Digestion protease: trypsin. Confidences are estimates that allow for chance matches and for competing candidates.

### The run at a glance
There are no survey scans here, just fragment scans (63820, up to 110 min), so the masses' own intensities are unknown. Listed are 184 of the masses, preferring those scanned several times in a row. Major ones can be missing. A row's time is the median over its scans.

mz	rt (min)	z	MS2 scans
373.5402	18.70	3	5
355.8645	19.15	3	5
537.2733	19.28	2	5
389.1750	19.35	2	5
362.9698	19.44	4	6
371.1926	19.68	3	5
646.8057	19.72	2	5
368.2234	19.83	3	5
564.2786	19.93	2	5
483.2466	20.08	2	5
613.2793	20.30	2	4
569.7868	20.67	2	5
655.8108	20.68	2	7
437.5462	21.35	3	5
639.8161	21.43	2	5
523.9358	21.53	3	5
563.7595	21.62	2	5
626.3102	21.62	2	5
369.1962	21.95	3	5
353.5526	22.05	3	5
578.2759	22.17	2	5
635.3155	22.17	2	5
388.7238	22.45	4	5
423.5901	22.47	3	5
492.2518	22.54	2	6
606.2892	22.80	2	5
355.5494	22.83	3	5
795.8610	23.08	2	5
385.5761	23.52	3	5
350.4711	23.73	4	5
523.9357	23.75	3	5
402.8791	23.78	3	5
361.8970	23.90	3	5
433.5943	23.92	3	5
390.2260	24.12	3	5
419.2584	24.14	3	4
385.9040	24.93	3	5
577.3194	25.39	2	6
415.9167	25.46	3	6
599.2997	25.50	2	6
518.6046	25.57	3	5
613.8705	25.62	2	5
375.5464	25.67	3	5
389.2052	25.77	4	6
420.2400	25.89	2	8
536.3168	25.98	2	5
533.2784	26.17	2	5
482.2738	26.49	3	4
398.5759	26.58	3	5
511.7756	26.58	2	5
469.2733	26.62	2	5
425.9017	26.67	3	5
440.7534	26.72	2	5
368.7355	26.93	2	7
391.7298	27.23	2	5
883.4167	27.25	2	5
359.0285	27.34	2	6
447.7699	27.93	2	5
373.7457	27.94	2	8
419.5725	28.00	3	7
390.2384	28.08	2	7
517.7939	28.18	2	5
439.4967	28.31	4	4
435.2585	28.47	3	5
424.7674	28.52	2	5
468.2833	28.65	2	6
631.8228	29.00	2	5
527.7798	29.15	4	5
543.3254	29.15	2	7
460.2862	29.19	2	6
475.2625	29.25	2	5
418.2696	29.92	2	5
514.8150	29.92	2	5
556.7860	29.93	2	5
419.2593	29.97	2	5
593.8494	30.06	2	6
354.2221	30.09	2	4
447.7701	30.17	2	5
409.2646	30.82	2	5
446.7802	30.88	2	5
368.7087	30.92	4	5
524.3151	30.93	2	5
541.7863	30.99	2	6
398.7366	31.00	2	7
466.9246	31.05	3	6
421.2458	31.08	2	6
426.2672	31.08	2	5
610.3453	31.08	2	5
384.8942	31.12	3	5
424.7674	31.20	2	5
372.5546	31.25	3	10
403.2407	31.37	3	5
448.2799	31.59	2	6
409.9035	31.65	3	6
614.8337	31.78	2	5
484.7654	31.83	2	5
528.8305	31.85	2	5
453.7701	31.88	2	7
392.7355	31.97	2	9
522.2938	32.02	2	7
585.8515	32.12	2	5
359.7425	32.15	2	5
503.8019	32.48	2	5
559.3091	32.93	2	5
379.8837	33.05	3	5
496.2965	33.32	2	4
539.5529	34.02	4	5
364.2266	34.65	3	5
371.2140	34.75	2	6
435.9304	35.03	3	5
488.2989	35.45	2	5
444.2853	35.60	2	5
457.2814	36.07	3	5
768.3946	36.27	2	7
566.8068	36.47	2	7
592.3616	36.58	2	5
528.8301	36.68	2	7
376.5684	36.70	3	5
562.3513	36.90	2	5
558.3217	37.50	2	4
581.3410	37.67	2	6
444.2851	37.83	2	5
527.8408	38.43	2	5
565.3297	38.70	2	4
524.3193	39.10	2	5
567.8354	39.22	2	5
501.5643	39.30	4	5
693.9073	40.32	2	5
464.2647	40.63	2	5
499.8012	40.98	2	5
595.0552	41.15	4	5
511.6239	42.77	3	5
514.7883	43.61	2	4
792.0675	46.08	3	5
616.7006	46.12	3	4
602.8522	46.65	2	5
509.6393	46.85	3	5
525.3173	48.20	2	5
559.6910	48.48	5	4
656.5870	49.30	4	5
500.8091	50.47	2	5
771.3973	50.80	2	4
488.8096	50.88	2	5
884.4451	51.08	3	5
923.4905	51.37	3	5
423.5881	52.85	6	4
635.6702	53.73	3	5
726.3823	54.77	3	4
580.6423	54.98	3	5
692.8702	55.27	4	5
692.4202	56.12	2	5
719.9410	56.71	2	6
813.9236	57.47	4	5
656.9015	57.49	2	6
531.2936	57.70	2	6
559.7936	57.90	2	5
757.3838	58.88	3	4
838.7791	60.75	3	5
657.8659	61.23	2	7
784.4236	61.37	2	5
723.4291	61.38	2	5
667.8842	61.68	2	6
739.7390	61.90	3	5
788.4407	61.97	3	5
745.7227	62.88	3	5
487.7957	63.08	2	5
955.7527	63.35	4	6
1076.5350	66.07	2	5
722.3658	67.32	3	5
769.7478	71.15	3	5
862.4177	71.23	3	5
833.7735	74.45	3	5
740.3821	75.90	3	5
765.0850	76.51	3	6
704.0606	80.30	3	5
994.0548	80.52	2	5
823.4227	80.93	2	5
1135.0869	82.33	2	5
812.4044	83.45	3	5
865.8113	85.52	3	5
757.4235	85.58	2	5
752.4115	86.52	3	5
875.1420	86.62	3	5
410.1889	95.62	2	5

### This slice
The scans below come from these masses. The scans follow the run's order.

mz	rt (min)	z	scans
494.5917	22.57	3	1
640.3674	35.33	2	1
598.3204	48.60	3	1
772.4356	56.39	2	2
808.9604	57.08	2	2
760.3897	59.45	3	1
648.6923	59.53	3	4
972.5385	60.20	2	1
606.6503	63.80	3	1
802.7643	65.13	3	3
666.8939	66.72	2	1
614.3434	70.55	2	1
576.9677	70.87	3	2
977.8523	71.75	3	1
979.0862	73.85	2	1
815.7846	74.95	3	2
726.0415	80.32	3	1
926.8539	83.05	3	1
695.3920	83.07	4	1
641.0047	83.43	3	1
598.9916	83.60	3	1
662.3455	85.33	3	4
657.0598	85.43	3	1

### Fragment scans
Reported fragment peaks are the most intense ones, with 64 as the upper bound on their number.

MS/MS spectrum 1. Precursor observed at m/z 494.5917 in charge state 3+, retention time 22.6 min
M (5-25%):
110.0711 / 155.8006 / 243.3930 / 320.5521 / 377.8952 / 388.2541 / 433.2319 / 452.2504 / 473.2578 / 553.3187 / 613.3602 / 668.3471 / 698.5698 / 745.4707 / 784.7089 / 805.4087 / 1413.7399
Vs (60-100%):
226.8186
Best match: [+304.2071]-M[+15.9949]PQHDQLHR
Reliability: confident
Lower-ranked matches: n/a
Fragment assignments: 110.0711 immonium H, 452.2504 b1, 473.2578 prec-CH4SO 3+, 553.3187 y4, 613.3602 b3-CH4SO, 668.3471 y5, 805.4087 y6

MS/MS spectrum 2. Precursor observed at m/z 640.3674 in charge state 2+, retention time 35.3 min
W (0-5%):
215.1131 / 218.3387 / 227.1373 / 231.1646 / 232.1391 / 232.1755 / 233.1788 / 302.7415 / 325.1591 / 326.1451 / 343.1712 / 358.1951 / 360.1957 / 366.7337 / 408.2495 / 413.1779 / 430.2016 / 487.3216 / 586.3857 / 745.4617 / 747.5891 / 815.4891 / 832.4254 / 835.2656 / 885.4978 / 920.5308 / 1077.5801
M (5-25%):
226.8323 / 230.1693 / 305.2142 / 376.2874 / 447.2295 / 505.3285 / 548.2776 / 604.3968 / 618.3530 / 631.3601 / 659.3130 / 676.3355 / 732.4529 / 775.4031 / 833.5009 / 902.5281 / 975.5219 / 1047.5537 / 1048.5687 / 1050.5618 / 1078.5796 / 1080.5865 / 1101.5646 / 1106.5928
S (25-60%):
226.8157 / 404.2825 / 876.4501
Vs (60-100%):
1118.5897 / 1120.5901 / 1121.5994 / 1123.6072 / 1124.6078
Best match: [+304.2071]-VTVQTSQGR
Reliability: confident
Lower-ranked matches: n/a
Fragment assignments: 215.1131 y2-NH3, 232.1391 y2, 305.2142 cleaved tag, 343.1712 y3-NH3, 360.1957 y3, 376.2874 a1, 404.2825 b1, 430.2016 y4-NH3, 447.2295 y4, 487.3216 b2-H2O, 505.3285 b2, 548.2776 y5, 586.3857 b3-H2O, 604.3968 b3, 631.3601 prec-H2O 2+, 659.3130 y6-NH3, 676.3355 y6, 732.4529 b4, 775.4031 y7, 815.4891 b5-H2O, 833.5009 b5, 876.4501 y8, 902.5281 b6-H2O, 920.5308 b6

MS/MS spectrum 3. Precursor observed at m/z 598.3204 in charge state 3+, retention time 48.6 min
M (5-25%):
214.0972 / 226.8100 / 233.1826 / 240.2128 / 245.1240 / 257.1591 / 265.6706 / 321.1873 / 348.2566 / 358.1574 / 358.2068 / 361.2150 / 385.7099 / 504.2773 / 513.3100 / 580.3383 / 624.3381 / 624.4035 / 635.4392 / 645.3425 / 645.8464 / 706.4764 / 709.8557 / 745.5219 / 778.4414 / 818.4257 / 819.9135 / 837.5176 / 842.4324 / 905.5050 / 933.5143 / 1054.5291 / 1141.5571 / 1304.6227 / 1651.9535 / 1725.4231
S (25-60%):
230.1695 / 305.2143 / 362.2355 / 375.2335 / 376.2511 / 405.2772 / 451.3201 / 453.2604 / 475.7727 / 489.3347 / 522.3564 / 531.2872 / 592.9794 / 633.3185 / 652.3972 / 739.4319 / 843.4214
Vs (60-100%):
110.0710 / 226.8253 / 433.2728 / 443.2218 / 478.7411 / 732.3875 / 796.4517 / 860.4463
Best match: [+304.2071]-ALYSGHQVEEISR
Reliability: confident
Lower-ranked matches: n/a
Fragment assignments: 110.0710 immonium H, 245.1240 y2-NH3, 305.2143 cleaved tag, 348.2566 a1, 358.1574 int VEE, 358.2068 y3-NH3, 375.2335 y3, 376.2511 b1, 489.3347 b2, 504.2773 y4, 531.2872 b7 2+, 624.4035 a3, 633.3185 y5, 645.3425 b9 2+, 645.8464 b9 2+ 13C, 652.3972 b3, 732.3875 y6, 739.4319 b4, 778.4414 b5-H2O, 796.4517 b5, 842.4324 y7-H2O, 843.4214 y7-NH3, 860.4463 y7, 933.5143 b6, 1054.5291 y9, 1141.5571 y10, 1304.6227 y11

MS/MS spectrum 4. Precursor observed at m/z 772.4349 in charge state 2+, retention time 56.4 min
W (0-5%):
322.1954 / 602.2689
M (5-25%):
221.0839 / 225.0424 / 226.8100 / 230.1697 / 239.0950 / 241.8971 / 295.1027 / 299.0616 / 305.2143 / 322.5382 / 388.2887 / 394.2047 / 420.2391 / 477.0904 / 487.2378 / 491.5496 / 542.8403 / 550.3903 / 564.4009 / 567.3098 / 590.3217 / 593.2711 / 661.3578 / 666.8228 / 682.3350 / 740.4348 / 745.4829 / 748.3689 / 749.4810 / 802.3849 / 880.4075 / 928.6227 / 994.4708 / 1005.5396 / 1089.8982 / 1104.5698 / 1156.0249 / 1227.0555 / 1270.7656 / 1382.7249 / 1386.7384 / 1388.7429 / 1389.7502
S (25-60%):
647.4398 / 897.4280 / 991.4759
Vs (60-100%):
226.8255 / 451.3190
Best match: [+304.2071]-FDDTNPVK[+304.2071]
Reliability: confident
Lower-ranked matches: n/a
Fragment assignments: 305.2143 cleaved tag, 451.3190 y1, 550.3903 y2, 567.3098 b2, 647.4398 y3, 682.3350 b3, 880.4075 b5-NH3, 897.4280 b5, 994.4708 b6

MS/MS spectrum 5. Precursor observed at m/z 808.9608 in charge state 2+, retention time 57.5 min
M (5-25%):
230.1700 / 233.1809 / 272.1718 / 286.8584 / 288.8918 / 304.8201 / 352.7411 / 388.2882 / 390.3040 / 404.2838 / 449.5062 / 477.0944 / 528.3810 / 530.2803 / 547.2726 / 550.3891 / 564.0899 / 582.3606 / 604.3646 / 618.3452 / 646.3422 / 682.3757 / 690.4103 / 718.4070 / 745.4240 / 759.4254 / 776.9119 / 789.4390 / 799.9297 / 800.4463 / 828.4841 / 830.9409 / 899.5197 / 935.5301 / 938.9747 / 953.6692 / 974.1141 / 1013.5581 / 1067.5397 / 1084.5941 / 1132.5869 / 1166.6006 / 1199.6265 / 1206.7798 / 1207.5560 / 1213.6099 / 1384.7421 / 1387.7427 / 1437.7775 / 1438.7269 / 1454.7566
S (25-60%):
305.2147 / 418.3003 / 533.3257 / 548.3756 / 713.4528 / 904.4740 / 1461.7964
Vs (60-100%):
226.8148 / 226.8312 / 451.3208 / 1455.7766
Best match: [+304.2071]-IDANADYVK[+304.2071]
Reliability: confident
Lower-ranked matches: n/a
Fragment assignments: 305.2147 cleaved tag, 390.3040 a1, 418.3003 b1, 451.3208 y1, 533.3257 b2, 550.3891 y2, 604.3646 b3, 690.4103 a4, 713.4528 y3, 718.4070 b4, 789.4390 b5, 800.4463 prec-NH3 2+, 828.4841 y4, 899.5197 y5, 904.4740 b6, 1013.5581 y6, 1067.5397 b7, 1084.5941 y7, 1166.6006 b8, 1199.6265 y8

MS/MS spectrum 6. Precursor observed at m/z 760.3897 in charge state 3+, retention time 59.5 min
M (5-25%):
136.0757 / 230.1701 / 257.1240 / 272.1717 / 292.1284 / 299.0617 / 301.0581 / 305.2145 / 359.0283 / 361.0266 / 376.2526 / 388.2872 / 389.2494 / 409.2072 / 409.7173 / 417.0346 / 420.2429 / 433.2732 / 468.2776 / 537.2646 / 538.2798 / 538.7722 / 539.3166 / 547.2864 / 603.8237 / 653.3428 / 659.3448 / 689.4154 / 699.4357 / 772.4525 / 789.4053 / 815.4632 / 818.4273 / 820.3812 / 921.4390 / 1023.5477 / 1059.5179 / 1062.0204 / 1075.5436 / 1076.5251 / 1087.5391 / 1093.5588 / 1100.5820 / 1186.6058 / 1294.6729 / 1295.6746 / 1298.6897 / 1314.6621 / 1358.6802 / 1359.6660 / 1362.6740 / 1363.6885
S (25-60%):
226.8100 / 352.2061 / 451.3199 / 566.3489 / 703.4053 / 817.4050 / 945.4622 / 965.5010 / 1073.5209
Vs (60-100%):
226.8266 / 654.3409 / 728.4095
Best match: [+304.2071]-YADYQQIQFN[+0.9840]HDK[+304.2071]
Reliability: confident
Lower-ranked matches: n/a
Fragment assignments: 136.0757 immonium Y, 257.1240 int QQ, 292.1284 int YQ, 305.2145 cleaved tag, 352.2061 y3 2+, 409.7173 y4 2+, 451.3199 y1, 468.2776 b1, 538.2798 y6-H2O 2+, 538.7722 y6-NH3 2+, 539.3166 b2, 547.2864 y6 2+, 566.3489 y2, 603.8237 y7 2+, 654.3409 b3, 659.3448 y8-NH3 2+, 703.4053 y3, 789.4053 a4, 817.4050 b4, 818.4273 y4, 945.4622 b5, 965.5010 y5, 1073.5209 b6, 1075.5436 y6-H2O, 1076.5251 y6-NH3, 1093.5588 y6, 1186.6058 b7, 1314.6621 b8

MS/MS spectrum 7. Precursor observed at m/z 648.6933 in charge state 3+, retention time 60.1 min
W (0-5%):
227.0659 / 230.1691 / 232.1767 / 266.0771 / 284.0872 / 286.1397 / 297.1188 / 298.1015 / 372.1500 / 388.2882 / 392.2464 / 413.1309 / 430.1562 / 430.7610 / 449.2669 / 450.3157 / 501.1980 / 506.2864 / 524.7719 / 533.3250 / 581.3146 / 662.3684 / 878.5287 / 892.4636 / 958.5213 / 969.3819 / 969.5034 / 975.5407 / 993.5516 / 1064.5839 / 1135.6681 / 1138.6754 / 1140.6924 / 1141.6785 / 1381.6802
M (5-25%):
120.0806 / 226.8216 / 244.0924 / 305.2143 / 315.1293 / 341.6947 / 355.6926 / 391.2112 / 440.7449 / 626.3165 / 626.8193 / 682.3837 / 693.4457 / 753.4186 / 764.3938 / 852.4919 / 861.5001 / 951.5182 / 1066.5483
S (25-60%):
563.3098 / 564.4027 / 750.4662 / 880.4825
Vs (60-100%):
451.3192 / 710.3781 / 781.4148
Best match: [+304.2071]-SGGGFAVADQGEIK[+304.2071]
Reliability: confident
Lower-ranked matches: n/a
Fragment assignments: 120.0806 immonium F, 244.0924 int DQ, 286.1397 int VAD, 305.2143 cleaved tag, 315.1293 int ADQ, 372.1500 int ADQG, 392.2464 b1, 430.1562 int DQGE, 430.7610 y5-H2O 2+, 449.2669 b2, 451.3192 y1, 506.2864 b3, 563.3098 b4, 564.4027 y2, 682.3837 y10-H2O 2+, 693.4457 y3, 710.3781 b5, 750.4662 y4, 753.4186 a6, 781.4148 b6, 852.4919 a7, 861.5001 y5-NH3, 878.5287 y5, 880.4825 b7, 951.5182 b8, 975.5407 y6-H2O, 993.5516 y6, 1064.5839 y7, 1066.5483 b9

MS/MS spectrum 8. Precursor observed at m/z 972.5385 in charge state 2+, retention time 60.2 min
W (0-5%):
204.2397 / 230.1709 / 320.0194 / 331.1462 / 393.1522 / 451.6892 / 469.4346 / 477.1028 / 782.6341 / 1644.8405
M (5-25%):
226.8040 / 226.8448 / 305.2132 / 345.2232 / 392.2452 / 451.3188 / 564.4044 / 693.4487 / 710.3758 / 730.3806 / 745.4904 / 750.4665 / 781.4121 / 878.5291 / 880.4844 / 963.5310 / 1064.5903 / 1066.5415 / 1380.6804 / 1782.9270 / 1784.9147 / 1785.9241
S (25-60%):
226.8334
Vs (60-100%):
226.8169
The same neutral mass as scan 7, at another charge and at about the same time. Recurring here: scan 7's b7, b9, y1, y2, y3, y4, y5 and y7.
Best match: [+304.2071]-SGGGFAVADQGEIK[+304.2071]
Reliability: confident
Lower-ranked matches: n/a
Fragment assignments: 305.2132 cleaved tag, 392.2452 b1, 451.3188 y1, 564.4044 y2, 693.4487 y3, 710.3758 b5, 750.4665 y4, 781.4121 b6, 878.5291 y5, 880.4844 b7, 963.5310 prec-H2O 2+, 1064.5903 y7, 1066.5415 b9, 1380.6804 b12

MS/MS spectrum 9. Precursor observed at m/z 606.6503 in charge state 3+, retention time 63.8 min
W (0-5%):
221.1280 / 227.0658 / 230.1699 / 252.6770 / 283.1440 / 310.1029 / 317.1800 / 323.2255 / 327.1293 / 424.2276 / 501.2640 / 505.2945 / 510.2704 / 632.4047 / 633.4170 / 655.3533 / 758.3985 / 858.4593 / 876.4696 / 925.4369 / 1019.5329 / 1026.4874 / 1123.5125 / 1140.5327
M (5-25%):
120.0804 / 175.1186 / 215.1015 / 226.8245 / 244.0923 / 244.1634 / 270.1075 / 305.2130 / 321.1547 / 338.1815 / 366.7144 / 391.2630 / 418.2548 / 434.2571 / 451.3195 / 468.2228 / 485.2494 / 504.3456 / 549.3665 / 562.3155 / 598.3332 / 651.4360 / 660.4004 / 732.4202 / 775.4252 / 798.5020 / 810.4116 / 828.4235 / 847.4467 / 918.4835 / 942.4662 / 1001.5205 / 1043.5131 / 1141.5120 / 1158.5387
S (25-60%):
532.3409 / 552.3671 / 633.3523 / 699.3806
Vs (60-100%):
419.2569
Best match: [+304.2071]-NIQDTNETLFYR
Reliability: confident
Lower-ranked matches: n/a
Fragment assignments: 120.0804 immonium F, 175.1186 y1, 244.0923 int QD, 305.2130 cleaved tag, 321.1547 y2-NH3, 338.1815 y2, 391.2630 a1, 419.2569 b1, 468.2228 y3-NH3, 485.2494 y3, 504.3456 a2, 532.3409 b2, 598.3332 y4, 632.4047 a3, 660.4004 b3, 699.3806 y5, 758.3985 b4-NH3, 775.4252 b4, 810.4116 y6-H2O, 828.4235 y6, 858.4593 b5-H2O, 876.4696 b5, 925.4369 y7-NH3, 942.4662 y7, 1026.4874 y8-NH3, 1043.5131 y8, 1140.5327 y9-H2O, 1141.5120 y9-NH3, 1158.5387 y9

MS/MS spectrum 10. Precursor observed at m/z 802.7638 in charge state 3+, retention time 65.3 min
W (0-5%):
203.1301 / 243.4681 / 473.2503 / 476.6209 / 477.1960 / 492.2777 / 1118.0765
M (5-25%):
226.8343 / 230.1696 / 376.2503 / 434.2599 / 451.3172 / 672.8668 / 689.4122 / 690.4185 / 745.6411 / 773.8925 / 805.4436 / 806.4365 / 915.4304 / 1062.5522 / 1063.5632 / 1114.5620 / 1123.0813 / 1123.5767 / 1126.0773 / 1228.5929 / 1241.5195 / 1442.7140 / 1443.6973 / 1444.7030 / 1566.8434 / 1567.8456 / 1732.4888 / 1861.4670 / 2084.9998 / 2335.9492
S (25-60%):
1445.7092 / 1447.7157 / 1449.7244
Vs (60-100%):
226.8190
Best match: unassigned

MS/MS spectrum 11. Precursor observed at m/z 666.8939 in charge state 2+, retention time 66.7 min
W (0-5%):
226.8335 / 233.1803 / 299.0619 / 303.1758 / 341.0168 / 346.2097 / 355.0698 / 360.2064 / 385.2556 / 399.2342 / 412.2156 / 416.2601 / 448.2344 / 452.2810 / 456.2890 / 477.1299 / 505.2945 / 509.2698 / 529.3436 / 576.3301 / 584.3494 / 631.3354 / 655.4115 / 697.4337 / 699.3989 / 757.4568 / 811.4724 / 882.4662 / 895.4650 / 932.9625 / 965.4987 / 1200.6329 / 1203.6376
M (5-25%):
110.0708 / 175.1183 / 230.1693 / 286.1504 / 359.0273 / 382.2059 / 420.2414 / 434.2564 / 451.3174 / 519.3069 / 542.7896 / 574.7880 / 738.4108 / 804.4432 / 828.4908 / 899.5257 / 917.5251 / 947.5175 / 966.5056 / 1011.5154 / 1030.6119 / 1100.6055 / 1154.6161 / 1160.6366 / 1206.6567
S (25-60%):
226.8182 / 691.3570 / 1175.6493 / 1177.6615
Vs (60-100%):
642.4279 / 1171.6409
Best match: [+304.2071]-EAADLLLQR
Reliability: confident
Lower-ranked matches: n/a
Fragment assignments: 175.1183 y1, 286.1504 y2-NH3, 303.1758 y2, 399.2342 y3-NH3, 416.2601 y3, 434.2564 b1, 505.2945 b2, 529.3436 y4, 576.3301 b3, 642.4279 y5, 691.3570 b4, 757.4568 y6, 804.4432 b5, 811.4724 y7-NH3, 828.4908 y7, 899.5257 y8, 917.5251 b6, 1030.6119 b7

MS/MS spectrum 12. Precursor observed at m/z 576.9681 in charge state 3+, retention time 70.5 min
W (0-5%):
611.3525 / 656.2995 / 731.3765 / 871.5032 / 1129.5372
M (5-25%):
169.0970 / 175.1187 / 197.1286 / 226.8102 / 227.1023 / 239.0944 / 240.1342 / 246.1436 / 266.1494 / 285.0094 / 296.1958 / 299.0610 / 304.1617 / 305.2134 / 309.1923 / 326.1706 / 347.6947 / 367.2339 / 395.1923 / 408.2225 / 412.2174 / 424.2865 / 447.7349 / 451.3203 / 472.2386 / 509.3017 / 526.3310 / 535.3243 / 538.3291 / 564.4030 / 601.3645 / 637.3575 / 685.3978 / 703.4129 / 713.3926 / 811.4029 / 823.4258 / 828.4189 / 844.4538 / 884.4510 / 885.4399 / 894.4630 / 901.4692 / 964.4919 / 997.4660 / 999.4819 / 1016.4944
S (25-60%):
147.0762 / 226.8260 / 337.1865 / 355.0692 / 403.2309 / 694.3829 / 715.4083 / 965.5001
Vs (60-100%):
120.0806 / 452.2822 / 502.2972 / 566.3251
Best match: [+304.2071]-FNFN[+0.9840]GENVVVER
Reliability: confident
Lower-ranked matches: n/a
Fragment assignments: 120.0806 immonium F, 175.1187 y1, 304.1617 y2, 305.2134 cleaved tag, 403.2309 y3, 424.2865 a1, 452.2822 b1, 502.2972 y4, 538.3291 a2, 566.3251 b2, 601.3645 y5, 685.3978 a3, 713.3926 b3, 715.4083 y6, 828.4189 b4, 844.4538 y7, 884.4510 y8-NH3, 885.4399 b5, 901.4692 y8, 997.4660 b6-NH3, 1016.4944 y9

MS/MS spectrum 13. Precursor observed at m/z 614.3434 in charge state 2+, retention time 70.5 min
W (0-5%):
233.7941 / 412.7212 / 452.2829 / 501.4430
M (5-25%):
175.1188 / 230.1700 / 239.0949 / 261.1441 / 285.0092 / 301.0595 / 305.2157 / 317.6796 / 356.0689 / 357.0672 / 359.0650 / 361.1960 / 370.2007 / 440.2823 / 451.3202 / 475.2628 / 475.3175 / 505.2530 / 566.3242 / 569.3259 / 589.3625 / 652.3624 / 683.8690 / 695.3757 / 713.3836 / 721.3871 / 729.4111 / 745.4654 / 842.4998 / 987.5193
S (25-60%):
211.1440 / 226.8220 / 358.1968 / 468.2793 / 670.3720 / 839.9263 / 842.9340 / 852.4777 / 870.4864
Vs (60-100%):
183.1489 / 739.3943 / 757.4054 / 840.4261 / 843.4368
Best match: [+304.2071]-YTTSLPIE
Reliability: fairly confident
Lower-ranked matches: n/a
Fragment assignments: 261.1441 y2, 305.2157 cleaved tag, 358.1968 y3, 440.2823 a1, 468.2793 b1, 569.3259 b2, 652.3624 b3-H2O, 670.3720 b3, 729.4111 a4, 739.3943 b4-H2O, 757.4054 b4, 852.4777 b5-H2O, 870.4864 b5

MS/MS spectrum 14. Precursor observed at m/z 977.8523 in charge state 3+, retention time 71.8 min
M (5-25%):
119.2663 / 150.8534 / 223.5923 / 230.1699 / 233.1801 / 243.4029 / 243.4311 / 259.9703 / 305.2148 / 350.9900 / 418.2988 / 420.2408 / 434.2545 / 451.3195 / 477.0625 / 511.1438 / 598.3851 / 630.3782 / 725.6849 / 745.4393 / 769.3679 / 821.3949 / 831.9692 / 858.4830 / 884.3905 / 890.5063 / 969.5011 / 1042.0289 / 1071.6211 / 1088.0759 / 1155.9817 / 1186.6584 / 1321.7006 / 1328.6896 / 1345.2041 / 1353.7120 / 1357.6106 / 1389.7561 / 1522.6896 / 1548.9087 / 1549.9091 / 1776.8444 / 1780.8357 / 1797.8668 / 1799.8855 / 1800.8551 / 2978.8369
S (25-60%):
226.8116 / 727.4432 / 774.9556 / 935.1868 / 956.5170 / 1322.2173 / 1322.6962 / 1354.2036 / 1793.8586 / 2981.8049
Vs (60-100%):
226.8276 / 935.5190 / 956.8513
Best match: [+304.2071]-EM[+15.9949]LLDAM[+15.9949]ENPEK[+304.2071]YPQLTIR
Reliability: fairly confident
Lower-ranked matches: n/a
Fragment assignments: 305.2148 cleaved tag, 434.2545 b1, 630.3782 b3-CH4SO, 727.4432 y6, 774.9556 y10 2+, 831.9692 y11 2+, 858.4830 b5-CH4SO, 890.5063 y7, 956.5170 prec-CH4SO 3+, 1548.9087 y10, 1549.9091 y10 13C

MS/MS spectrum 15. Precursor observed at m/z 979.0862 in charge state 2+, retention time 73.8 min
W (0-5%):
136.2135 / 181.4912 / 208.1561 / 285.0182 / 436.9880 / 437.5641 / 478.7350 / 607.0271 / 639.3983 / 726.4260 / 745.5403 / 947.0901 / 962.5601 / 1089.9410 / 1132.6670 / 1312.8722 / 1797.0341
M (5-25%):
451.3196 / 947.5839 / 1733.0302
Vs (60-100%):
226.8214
Best match: [+304.2071]-VM[+15.9949]AGLGIAVVSTSK[+304.2071]
Reliability: fairly confident
Lower-ranked matches: n/a
Fragment assignments: 451.3196 y1, 639.3983 y3, 726.4260 y4, 962.5601 b7, 1132.6670 b9

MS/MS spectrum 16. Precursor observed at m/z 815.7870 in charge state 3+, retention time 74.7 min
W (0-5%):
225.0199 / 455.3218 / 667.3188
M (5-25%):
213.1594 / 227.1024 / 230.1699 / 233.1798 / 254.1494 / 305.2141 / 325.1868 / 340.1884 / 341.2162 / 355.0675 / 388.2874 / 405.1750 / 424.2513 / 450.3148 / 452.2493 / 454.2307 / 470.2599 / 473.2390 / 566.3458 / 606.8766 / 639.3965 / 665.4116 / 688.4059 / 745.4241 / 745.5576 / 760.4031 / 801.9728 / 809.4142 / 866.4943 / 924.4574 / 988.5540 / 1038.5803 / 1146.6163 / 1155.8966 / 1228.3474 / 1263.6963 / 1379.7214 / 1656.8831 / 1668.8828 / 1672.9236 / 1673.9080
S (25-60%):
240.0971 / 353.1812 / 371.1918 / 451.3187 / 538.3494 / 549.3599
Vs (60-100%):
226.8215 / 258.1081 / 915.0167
Best match: EQIVFPEINYDK[+304.2071]VDK[+304.2071]
Reliability: confident
Lower-ranked matches: n/a
Fragment assignments: 213.1594 int IV, 227.1024 int PE, 240.0971 b2-H2O, 258.1081 b2, 305.2141 cleaved tag, 340.1884 int PEI, 341.2162 int QIV, 353.1812 b3-H2O, 371.1918 b3, 451.3187 y1, 452.2493 b4-H2O, 454.2307 int PEIN, 470.2599 b4, 473.2390 int VFPE, 549.3599 y4 2+, 566.3458 y2, 606.8766 y5 2+, 665.4116 y3, 688.4059 y6 2+, 745.4241 y7 2+, 801.9728 y8 2+, 866.4943 y9 2+, 915.0167 y10 2+, 988.5540 y11 2+

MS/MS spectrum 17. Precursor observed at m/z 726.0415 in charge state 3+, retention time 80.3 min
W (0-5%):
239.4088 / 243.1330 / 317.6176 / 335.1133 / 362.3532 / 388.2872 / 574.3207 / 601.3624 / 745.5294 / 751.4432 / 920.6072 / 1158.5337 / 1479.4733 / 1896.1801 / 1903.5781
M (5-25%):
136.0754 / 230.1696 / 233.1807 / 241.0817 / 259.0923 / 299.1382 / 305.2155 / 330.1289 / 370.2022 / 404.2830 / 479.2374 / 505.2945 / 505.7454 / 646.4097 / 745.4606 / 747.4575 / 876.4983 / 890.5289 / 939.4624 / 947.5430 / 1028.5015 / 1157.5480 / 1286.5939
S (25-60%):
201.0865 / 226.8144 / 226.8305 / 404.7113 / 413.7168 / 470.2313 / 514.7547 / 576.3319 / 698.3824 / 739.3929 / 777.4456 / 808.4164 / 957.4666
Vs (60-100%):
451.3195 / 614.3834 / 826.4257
Best match: [+304.2071]-EAAYSMAEELYYK[+304.2071]
Reliability: confident
Lower-ranked matches: n/a
Fragment assignments: 136.0754 immonium Y, 201.0865 int AE, 241.0817 int EE-H2O, 243.1330 int EL, 259.0923 int EE, 305.2155 cleaved tag, 330.1289 int AEE, 451.3195 y1, 505.2945 b2, 576.3319 b3, 614.3834 y2, 739.3929 b4, 777.4456 y3, 808.4164 b5-H2O, 826.4257 b5, 890.5289 y4, 939.4624 b6-H2O, 957.4666 b6, 1028.5015 b7, 1157.5480 b8, 1286.5939 b9

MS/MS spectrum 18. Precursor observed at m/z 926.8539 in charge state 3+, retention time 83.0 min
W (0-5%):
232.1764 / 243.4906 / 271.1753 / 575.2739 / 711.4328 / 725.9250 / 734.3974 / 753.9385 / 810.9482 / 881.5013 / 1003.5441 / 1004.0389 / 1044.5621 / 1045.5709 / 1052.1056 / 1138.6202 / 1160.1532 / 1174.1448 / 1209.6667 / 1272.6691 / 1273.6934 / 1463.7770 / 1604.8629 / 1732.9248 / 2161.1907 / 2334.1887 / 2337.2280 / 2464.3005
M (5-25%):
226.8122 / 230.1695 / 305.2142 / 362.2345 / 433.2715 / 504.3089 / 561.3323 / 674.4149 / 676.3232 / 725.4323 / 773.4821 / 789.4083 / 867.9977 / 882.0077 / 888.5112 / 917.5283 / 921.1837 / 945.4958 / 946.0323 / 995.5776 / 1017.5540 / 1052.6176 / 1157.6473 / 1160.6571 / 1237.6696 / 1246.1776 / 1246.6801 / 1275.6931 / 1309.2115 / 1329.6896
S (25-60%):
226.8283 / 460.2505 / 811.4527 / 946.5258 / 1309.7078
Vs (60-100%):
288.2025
Best match: [+304.2071]-GAAGIVDEK[+304.2071]GDLVGVITDGDIR
Reliability: confident
Lower-ranked matches: n/a
Fragment assignments: 271.1753 y2-NH3, 288.2025 y2, 305.2142 cleaved tag, 362.2345 b1, 433.2715 b2, 460.2505 y4, 504.3089 b3, 561.3323 b4, 575.2739 y5, 674.4149 b5, 676.3232 y6, 725.4323 b9 2+, 734.3974 int DEK[+304.2071]G, 753.9385 b10 2+, 773.4821 b6, 789.4083 y7, 811.4527 b11 2+, 867.9977 b12 2+, 881.5013 y14 2+, 882.0077 y14 2+ 13C, 888.5112 b7, 917.5283 b13 2+, 921.1837 prec-NH3 3+, 945.4958 y9, 946.0323 b14 2+, 946.5258 b14 2+ 13C, 995.5776 b15 2+, 1003.5441 y16 2+, 1004.0389 y16 2+ 13C, 1017.5540 b8, 1044.5621 y10, 1045.5709 y10 13C, 1052.1056 b16 2+, 1157.6473 y11, 1160.1532 b18 2+, 1237.6696 b20-NH3 2+, 1246.1776 b20 2+, 1246.6801 b20 2+ 13C, 1272.6691 y12, 1329.6896 y13, 1604.8629 b11-NH3

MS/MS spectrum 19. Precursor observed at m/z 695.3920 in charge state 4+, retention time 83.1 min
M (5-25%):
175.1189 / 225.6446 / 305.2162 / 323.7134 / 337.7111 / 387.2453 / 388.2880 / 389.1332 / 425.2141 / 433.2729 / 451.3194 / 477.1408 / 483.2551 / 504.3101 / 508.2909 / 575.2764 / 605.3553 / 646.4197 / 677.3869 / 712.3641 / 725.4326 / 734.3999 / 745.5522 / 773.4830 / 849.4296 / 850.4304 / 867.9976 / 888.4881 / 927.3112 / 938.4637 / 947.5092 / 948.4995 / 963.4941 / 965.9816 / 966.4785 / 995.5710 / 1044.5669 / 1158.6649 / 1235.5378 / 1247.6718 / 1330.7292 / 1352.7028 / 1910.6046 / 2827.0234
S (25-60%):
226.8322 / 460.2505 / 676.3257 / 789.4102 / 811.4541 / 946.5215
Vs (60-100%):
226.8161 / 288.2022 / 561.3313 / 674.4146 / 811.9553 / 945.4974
The same neutral mass as scan 18, in a different charge state and at about the same time. Shared peaks include that scan's b15 2+, y2, y4, y5, y6, y7, y9 and y10.
Best match: [+304.2071]-GAAGIVDEK[+304.2071]GDLVGVITDGDIR
Reliability: confident
Lower-ranked matches: n/a
Fragment assignments: 175.1189 y1, 288.2022 y2, 305.2162 cleaved tag, 389.1332 int TDGD, 433.2729 b2, 460.2505 y4, 504.3101 b3, 561.3313 b4, 575.2764 y5, 605.3553 int K[+304.2071]GD, 646.4197 a5, 674.4146 b5, 676.3257 y6, 725.4326 b9 2+, 734.3999 int DEK[+304.2071]G, 773.4830 b6, 789.4102 y7, 811.4541 b11 2+, 811.9553 b11 2+ 13C, 867.9976 b12 2+, 945.4974 y9, 995.5710 b15 2+, 1044.5669 y10

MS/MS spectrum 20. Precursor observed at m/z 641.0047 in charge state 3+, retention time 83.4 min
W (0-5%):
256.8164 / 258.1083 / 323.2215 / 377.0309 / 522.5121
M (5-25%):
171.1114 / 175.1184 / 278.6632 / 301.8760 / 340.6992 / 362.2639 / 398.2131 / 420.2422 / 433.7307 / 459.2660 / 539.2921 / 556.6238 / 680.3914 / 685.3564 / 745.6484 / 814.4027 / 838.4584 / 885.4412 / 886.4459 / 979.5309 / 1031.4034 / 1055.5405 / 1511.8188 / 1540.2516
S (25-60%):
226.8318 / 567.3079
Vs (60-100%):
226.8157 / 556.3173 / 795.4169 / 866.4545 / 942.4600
Best match: [+304.2071]-DFLDALGAEEPGLNR
Reliability: confident
Lower-ranked matches: n/a
Fragment assignments: 171.1114 int LG, 175.1184 y1, 258.1083 int GAE, 278.6632 y5 2+, 420.2422 b1, 459.2660 y4, 539.2921 y5-NH3, 556.3173 y5, 567.3079 b2, 680.3914 b3, 685.3564 y6, 795.4169 b4, 814.4027 y7, 838.4584 a5, 866.4545 b5, 885.4412 y8, 942.4600 y9, 979.5309 b6, 1055.5405 y10

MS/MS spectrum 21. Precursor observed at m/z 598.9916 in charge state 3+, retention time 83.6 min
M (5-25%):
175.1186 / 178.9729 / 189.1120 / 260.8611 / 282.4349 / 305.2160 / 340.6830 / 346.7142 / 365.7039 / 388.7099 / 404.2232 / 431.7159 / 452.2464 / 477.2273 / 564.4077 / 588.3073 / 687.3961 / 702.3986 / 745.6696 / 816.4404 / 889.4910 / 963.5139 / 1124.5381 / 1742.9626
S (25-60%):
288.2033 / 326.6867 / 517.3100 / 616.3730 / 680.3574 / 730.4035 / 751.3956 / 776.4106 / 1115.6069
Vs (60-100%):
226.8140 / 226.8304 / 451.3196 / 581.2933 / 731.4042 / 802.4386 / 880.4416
Best match: [+304.2071]-M[+15.9949]EVAELADVLTQR
Reliability: confident
Lower-ranked matches: n/a
Fragment assignments: 175.1186 y1, 305.2160 cleaved tag, 404.2232 y3, 452.2464 b1, 517.3100 y4, 581.2933 b2, 616.3730 y5, 680.3574 b3, 687.3961 b4-CH4SO, 731.4042 y6, 751.3956 b4, 802.4386 y7, 816.4404 b5-CH4SO, 880.4416 b5, 1115.6069 y10

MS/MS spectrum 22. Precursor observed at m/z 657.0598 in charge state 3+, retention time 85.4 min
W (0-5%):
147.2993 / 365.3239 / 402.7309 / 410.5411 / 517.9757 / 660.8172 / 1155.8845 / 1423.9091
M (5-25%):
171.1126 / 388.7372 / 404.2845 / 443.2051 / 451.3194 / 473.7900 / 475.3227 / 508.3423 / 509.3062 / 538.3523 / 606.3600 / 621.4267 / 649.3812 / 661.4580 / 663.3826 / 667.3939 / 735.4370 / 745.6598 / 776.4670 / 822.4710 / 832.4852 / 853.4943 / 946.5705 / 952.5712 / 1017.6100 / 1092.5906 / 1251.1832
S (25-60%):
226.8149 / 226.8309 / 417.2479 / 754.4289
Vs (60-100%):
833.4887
Best match: [+304.2071]-VMAGLGIAVVST[+27.9949]SK[+304.2071]
Reliability: fairly confident
Lower-ranked matches: n/a
Fragment assignments: 171.1126 int GL, 404.2845 b1, 451.3194 y1, 538.3523 y2, 606.3600 b3, 649.3812 y3-H2O, 663.3826 b4, 667.3939 y3, 754.4289 y4, 776.4670 b5, 833.4887 b6, 853.4943 y5, 946.5705 b7, 952.5712 y6, 1017.6100 b8

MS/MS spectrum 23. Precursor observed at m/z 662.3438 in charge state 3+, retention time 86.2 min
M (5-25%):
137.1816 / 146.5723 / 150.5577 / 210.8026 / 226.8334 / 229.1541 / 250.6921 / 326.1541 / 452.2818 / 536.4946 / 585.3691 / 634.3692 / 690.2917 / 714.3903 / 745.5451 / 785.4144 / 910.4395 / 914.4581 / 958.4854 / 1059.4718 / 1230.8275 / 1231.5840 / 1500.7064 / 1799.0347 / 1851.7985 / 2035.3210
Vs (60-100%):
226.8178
Best match: [+304.2071]-FFDAELDEESIRPI
Reliability: confident
Lower-ranked matches: n/a
Fragment assignments: 229.1541 y2, 452.2818 b1, 585.3691 y5, 785.4144 b4, 914.4581 b5, 958.4854 y8

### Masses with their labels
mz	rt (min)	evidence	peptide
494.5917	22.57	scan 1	[+304.2071]-M[+15.9949]PQHDQLHR
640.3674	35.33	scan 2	[+304.2071]-VTVQTSQGR
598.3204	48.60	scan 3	[+304.2071]-ALYSGHQVEEISR
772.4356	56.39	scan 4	[+304.2071]-FDDTNPVK[+304.2071]
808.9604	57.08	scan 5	[+304.2071]-IDANADYVK[+304.2071]
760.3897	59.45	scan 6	[+304.2071]-YADYQQIQFN[+0.9840]HDK[+304.2071]
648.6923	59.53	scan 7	[+304.2071]-SGGGFAVADQGEIK[+304.2071]
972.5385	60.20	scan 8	[+304.2071]-SGGGFAVADQGEIK[+304.2071]
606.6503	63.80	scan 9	[+304.2071]-NIQDTNETLFYR
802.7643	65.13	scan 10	no label
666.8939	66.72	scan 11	[+304.2071]-EAADLLLQR
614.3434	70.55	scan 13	[+304.2071]-YTTSLPIE
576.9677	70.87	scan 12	[+304.2071]-FNFN[+0.9840]GENVVVER
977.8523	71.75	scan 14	[+304.2071]-EM[+15.9949]LLDAM[+15.9949]ENPEK[+304.2071]YPQLTIR
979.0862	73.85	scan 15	[+304.2071]-VM[+15.9949]AGLGIAVVSTSK[+304.2071]
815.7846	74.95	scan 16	EQIVFPEINYDK[+304.2071]VDK[+304.2071]
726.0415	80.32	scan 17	[+304.2071]-EAAYSMAEELYYK[+304.2071]
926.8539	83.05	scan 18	[+304.2071]-GAAGIVDEK[+304.2071]GDLVGVITDGDIR
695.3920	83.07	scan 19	[+304.2071]-GAAGIVDEK[+304.2071]GDLVGVITDGDIR
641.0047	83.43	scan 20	[+304.2071]-DFLDALGAEEPGLNR
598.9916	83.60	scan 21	[+304.2071]-M[+15.9949]EVAELADVLTQR
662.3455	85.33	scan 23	[+304.2071]-FFDAELDEESIRPI
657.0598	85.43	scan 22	[+304.2071]-VMAGLGIAVVST[+27.9949]SK[+304.2071]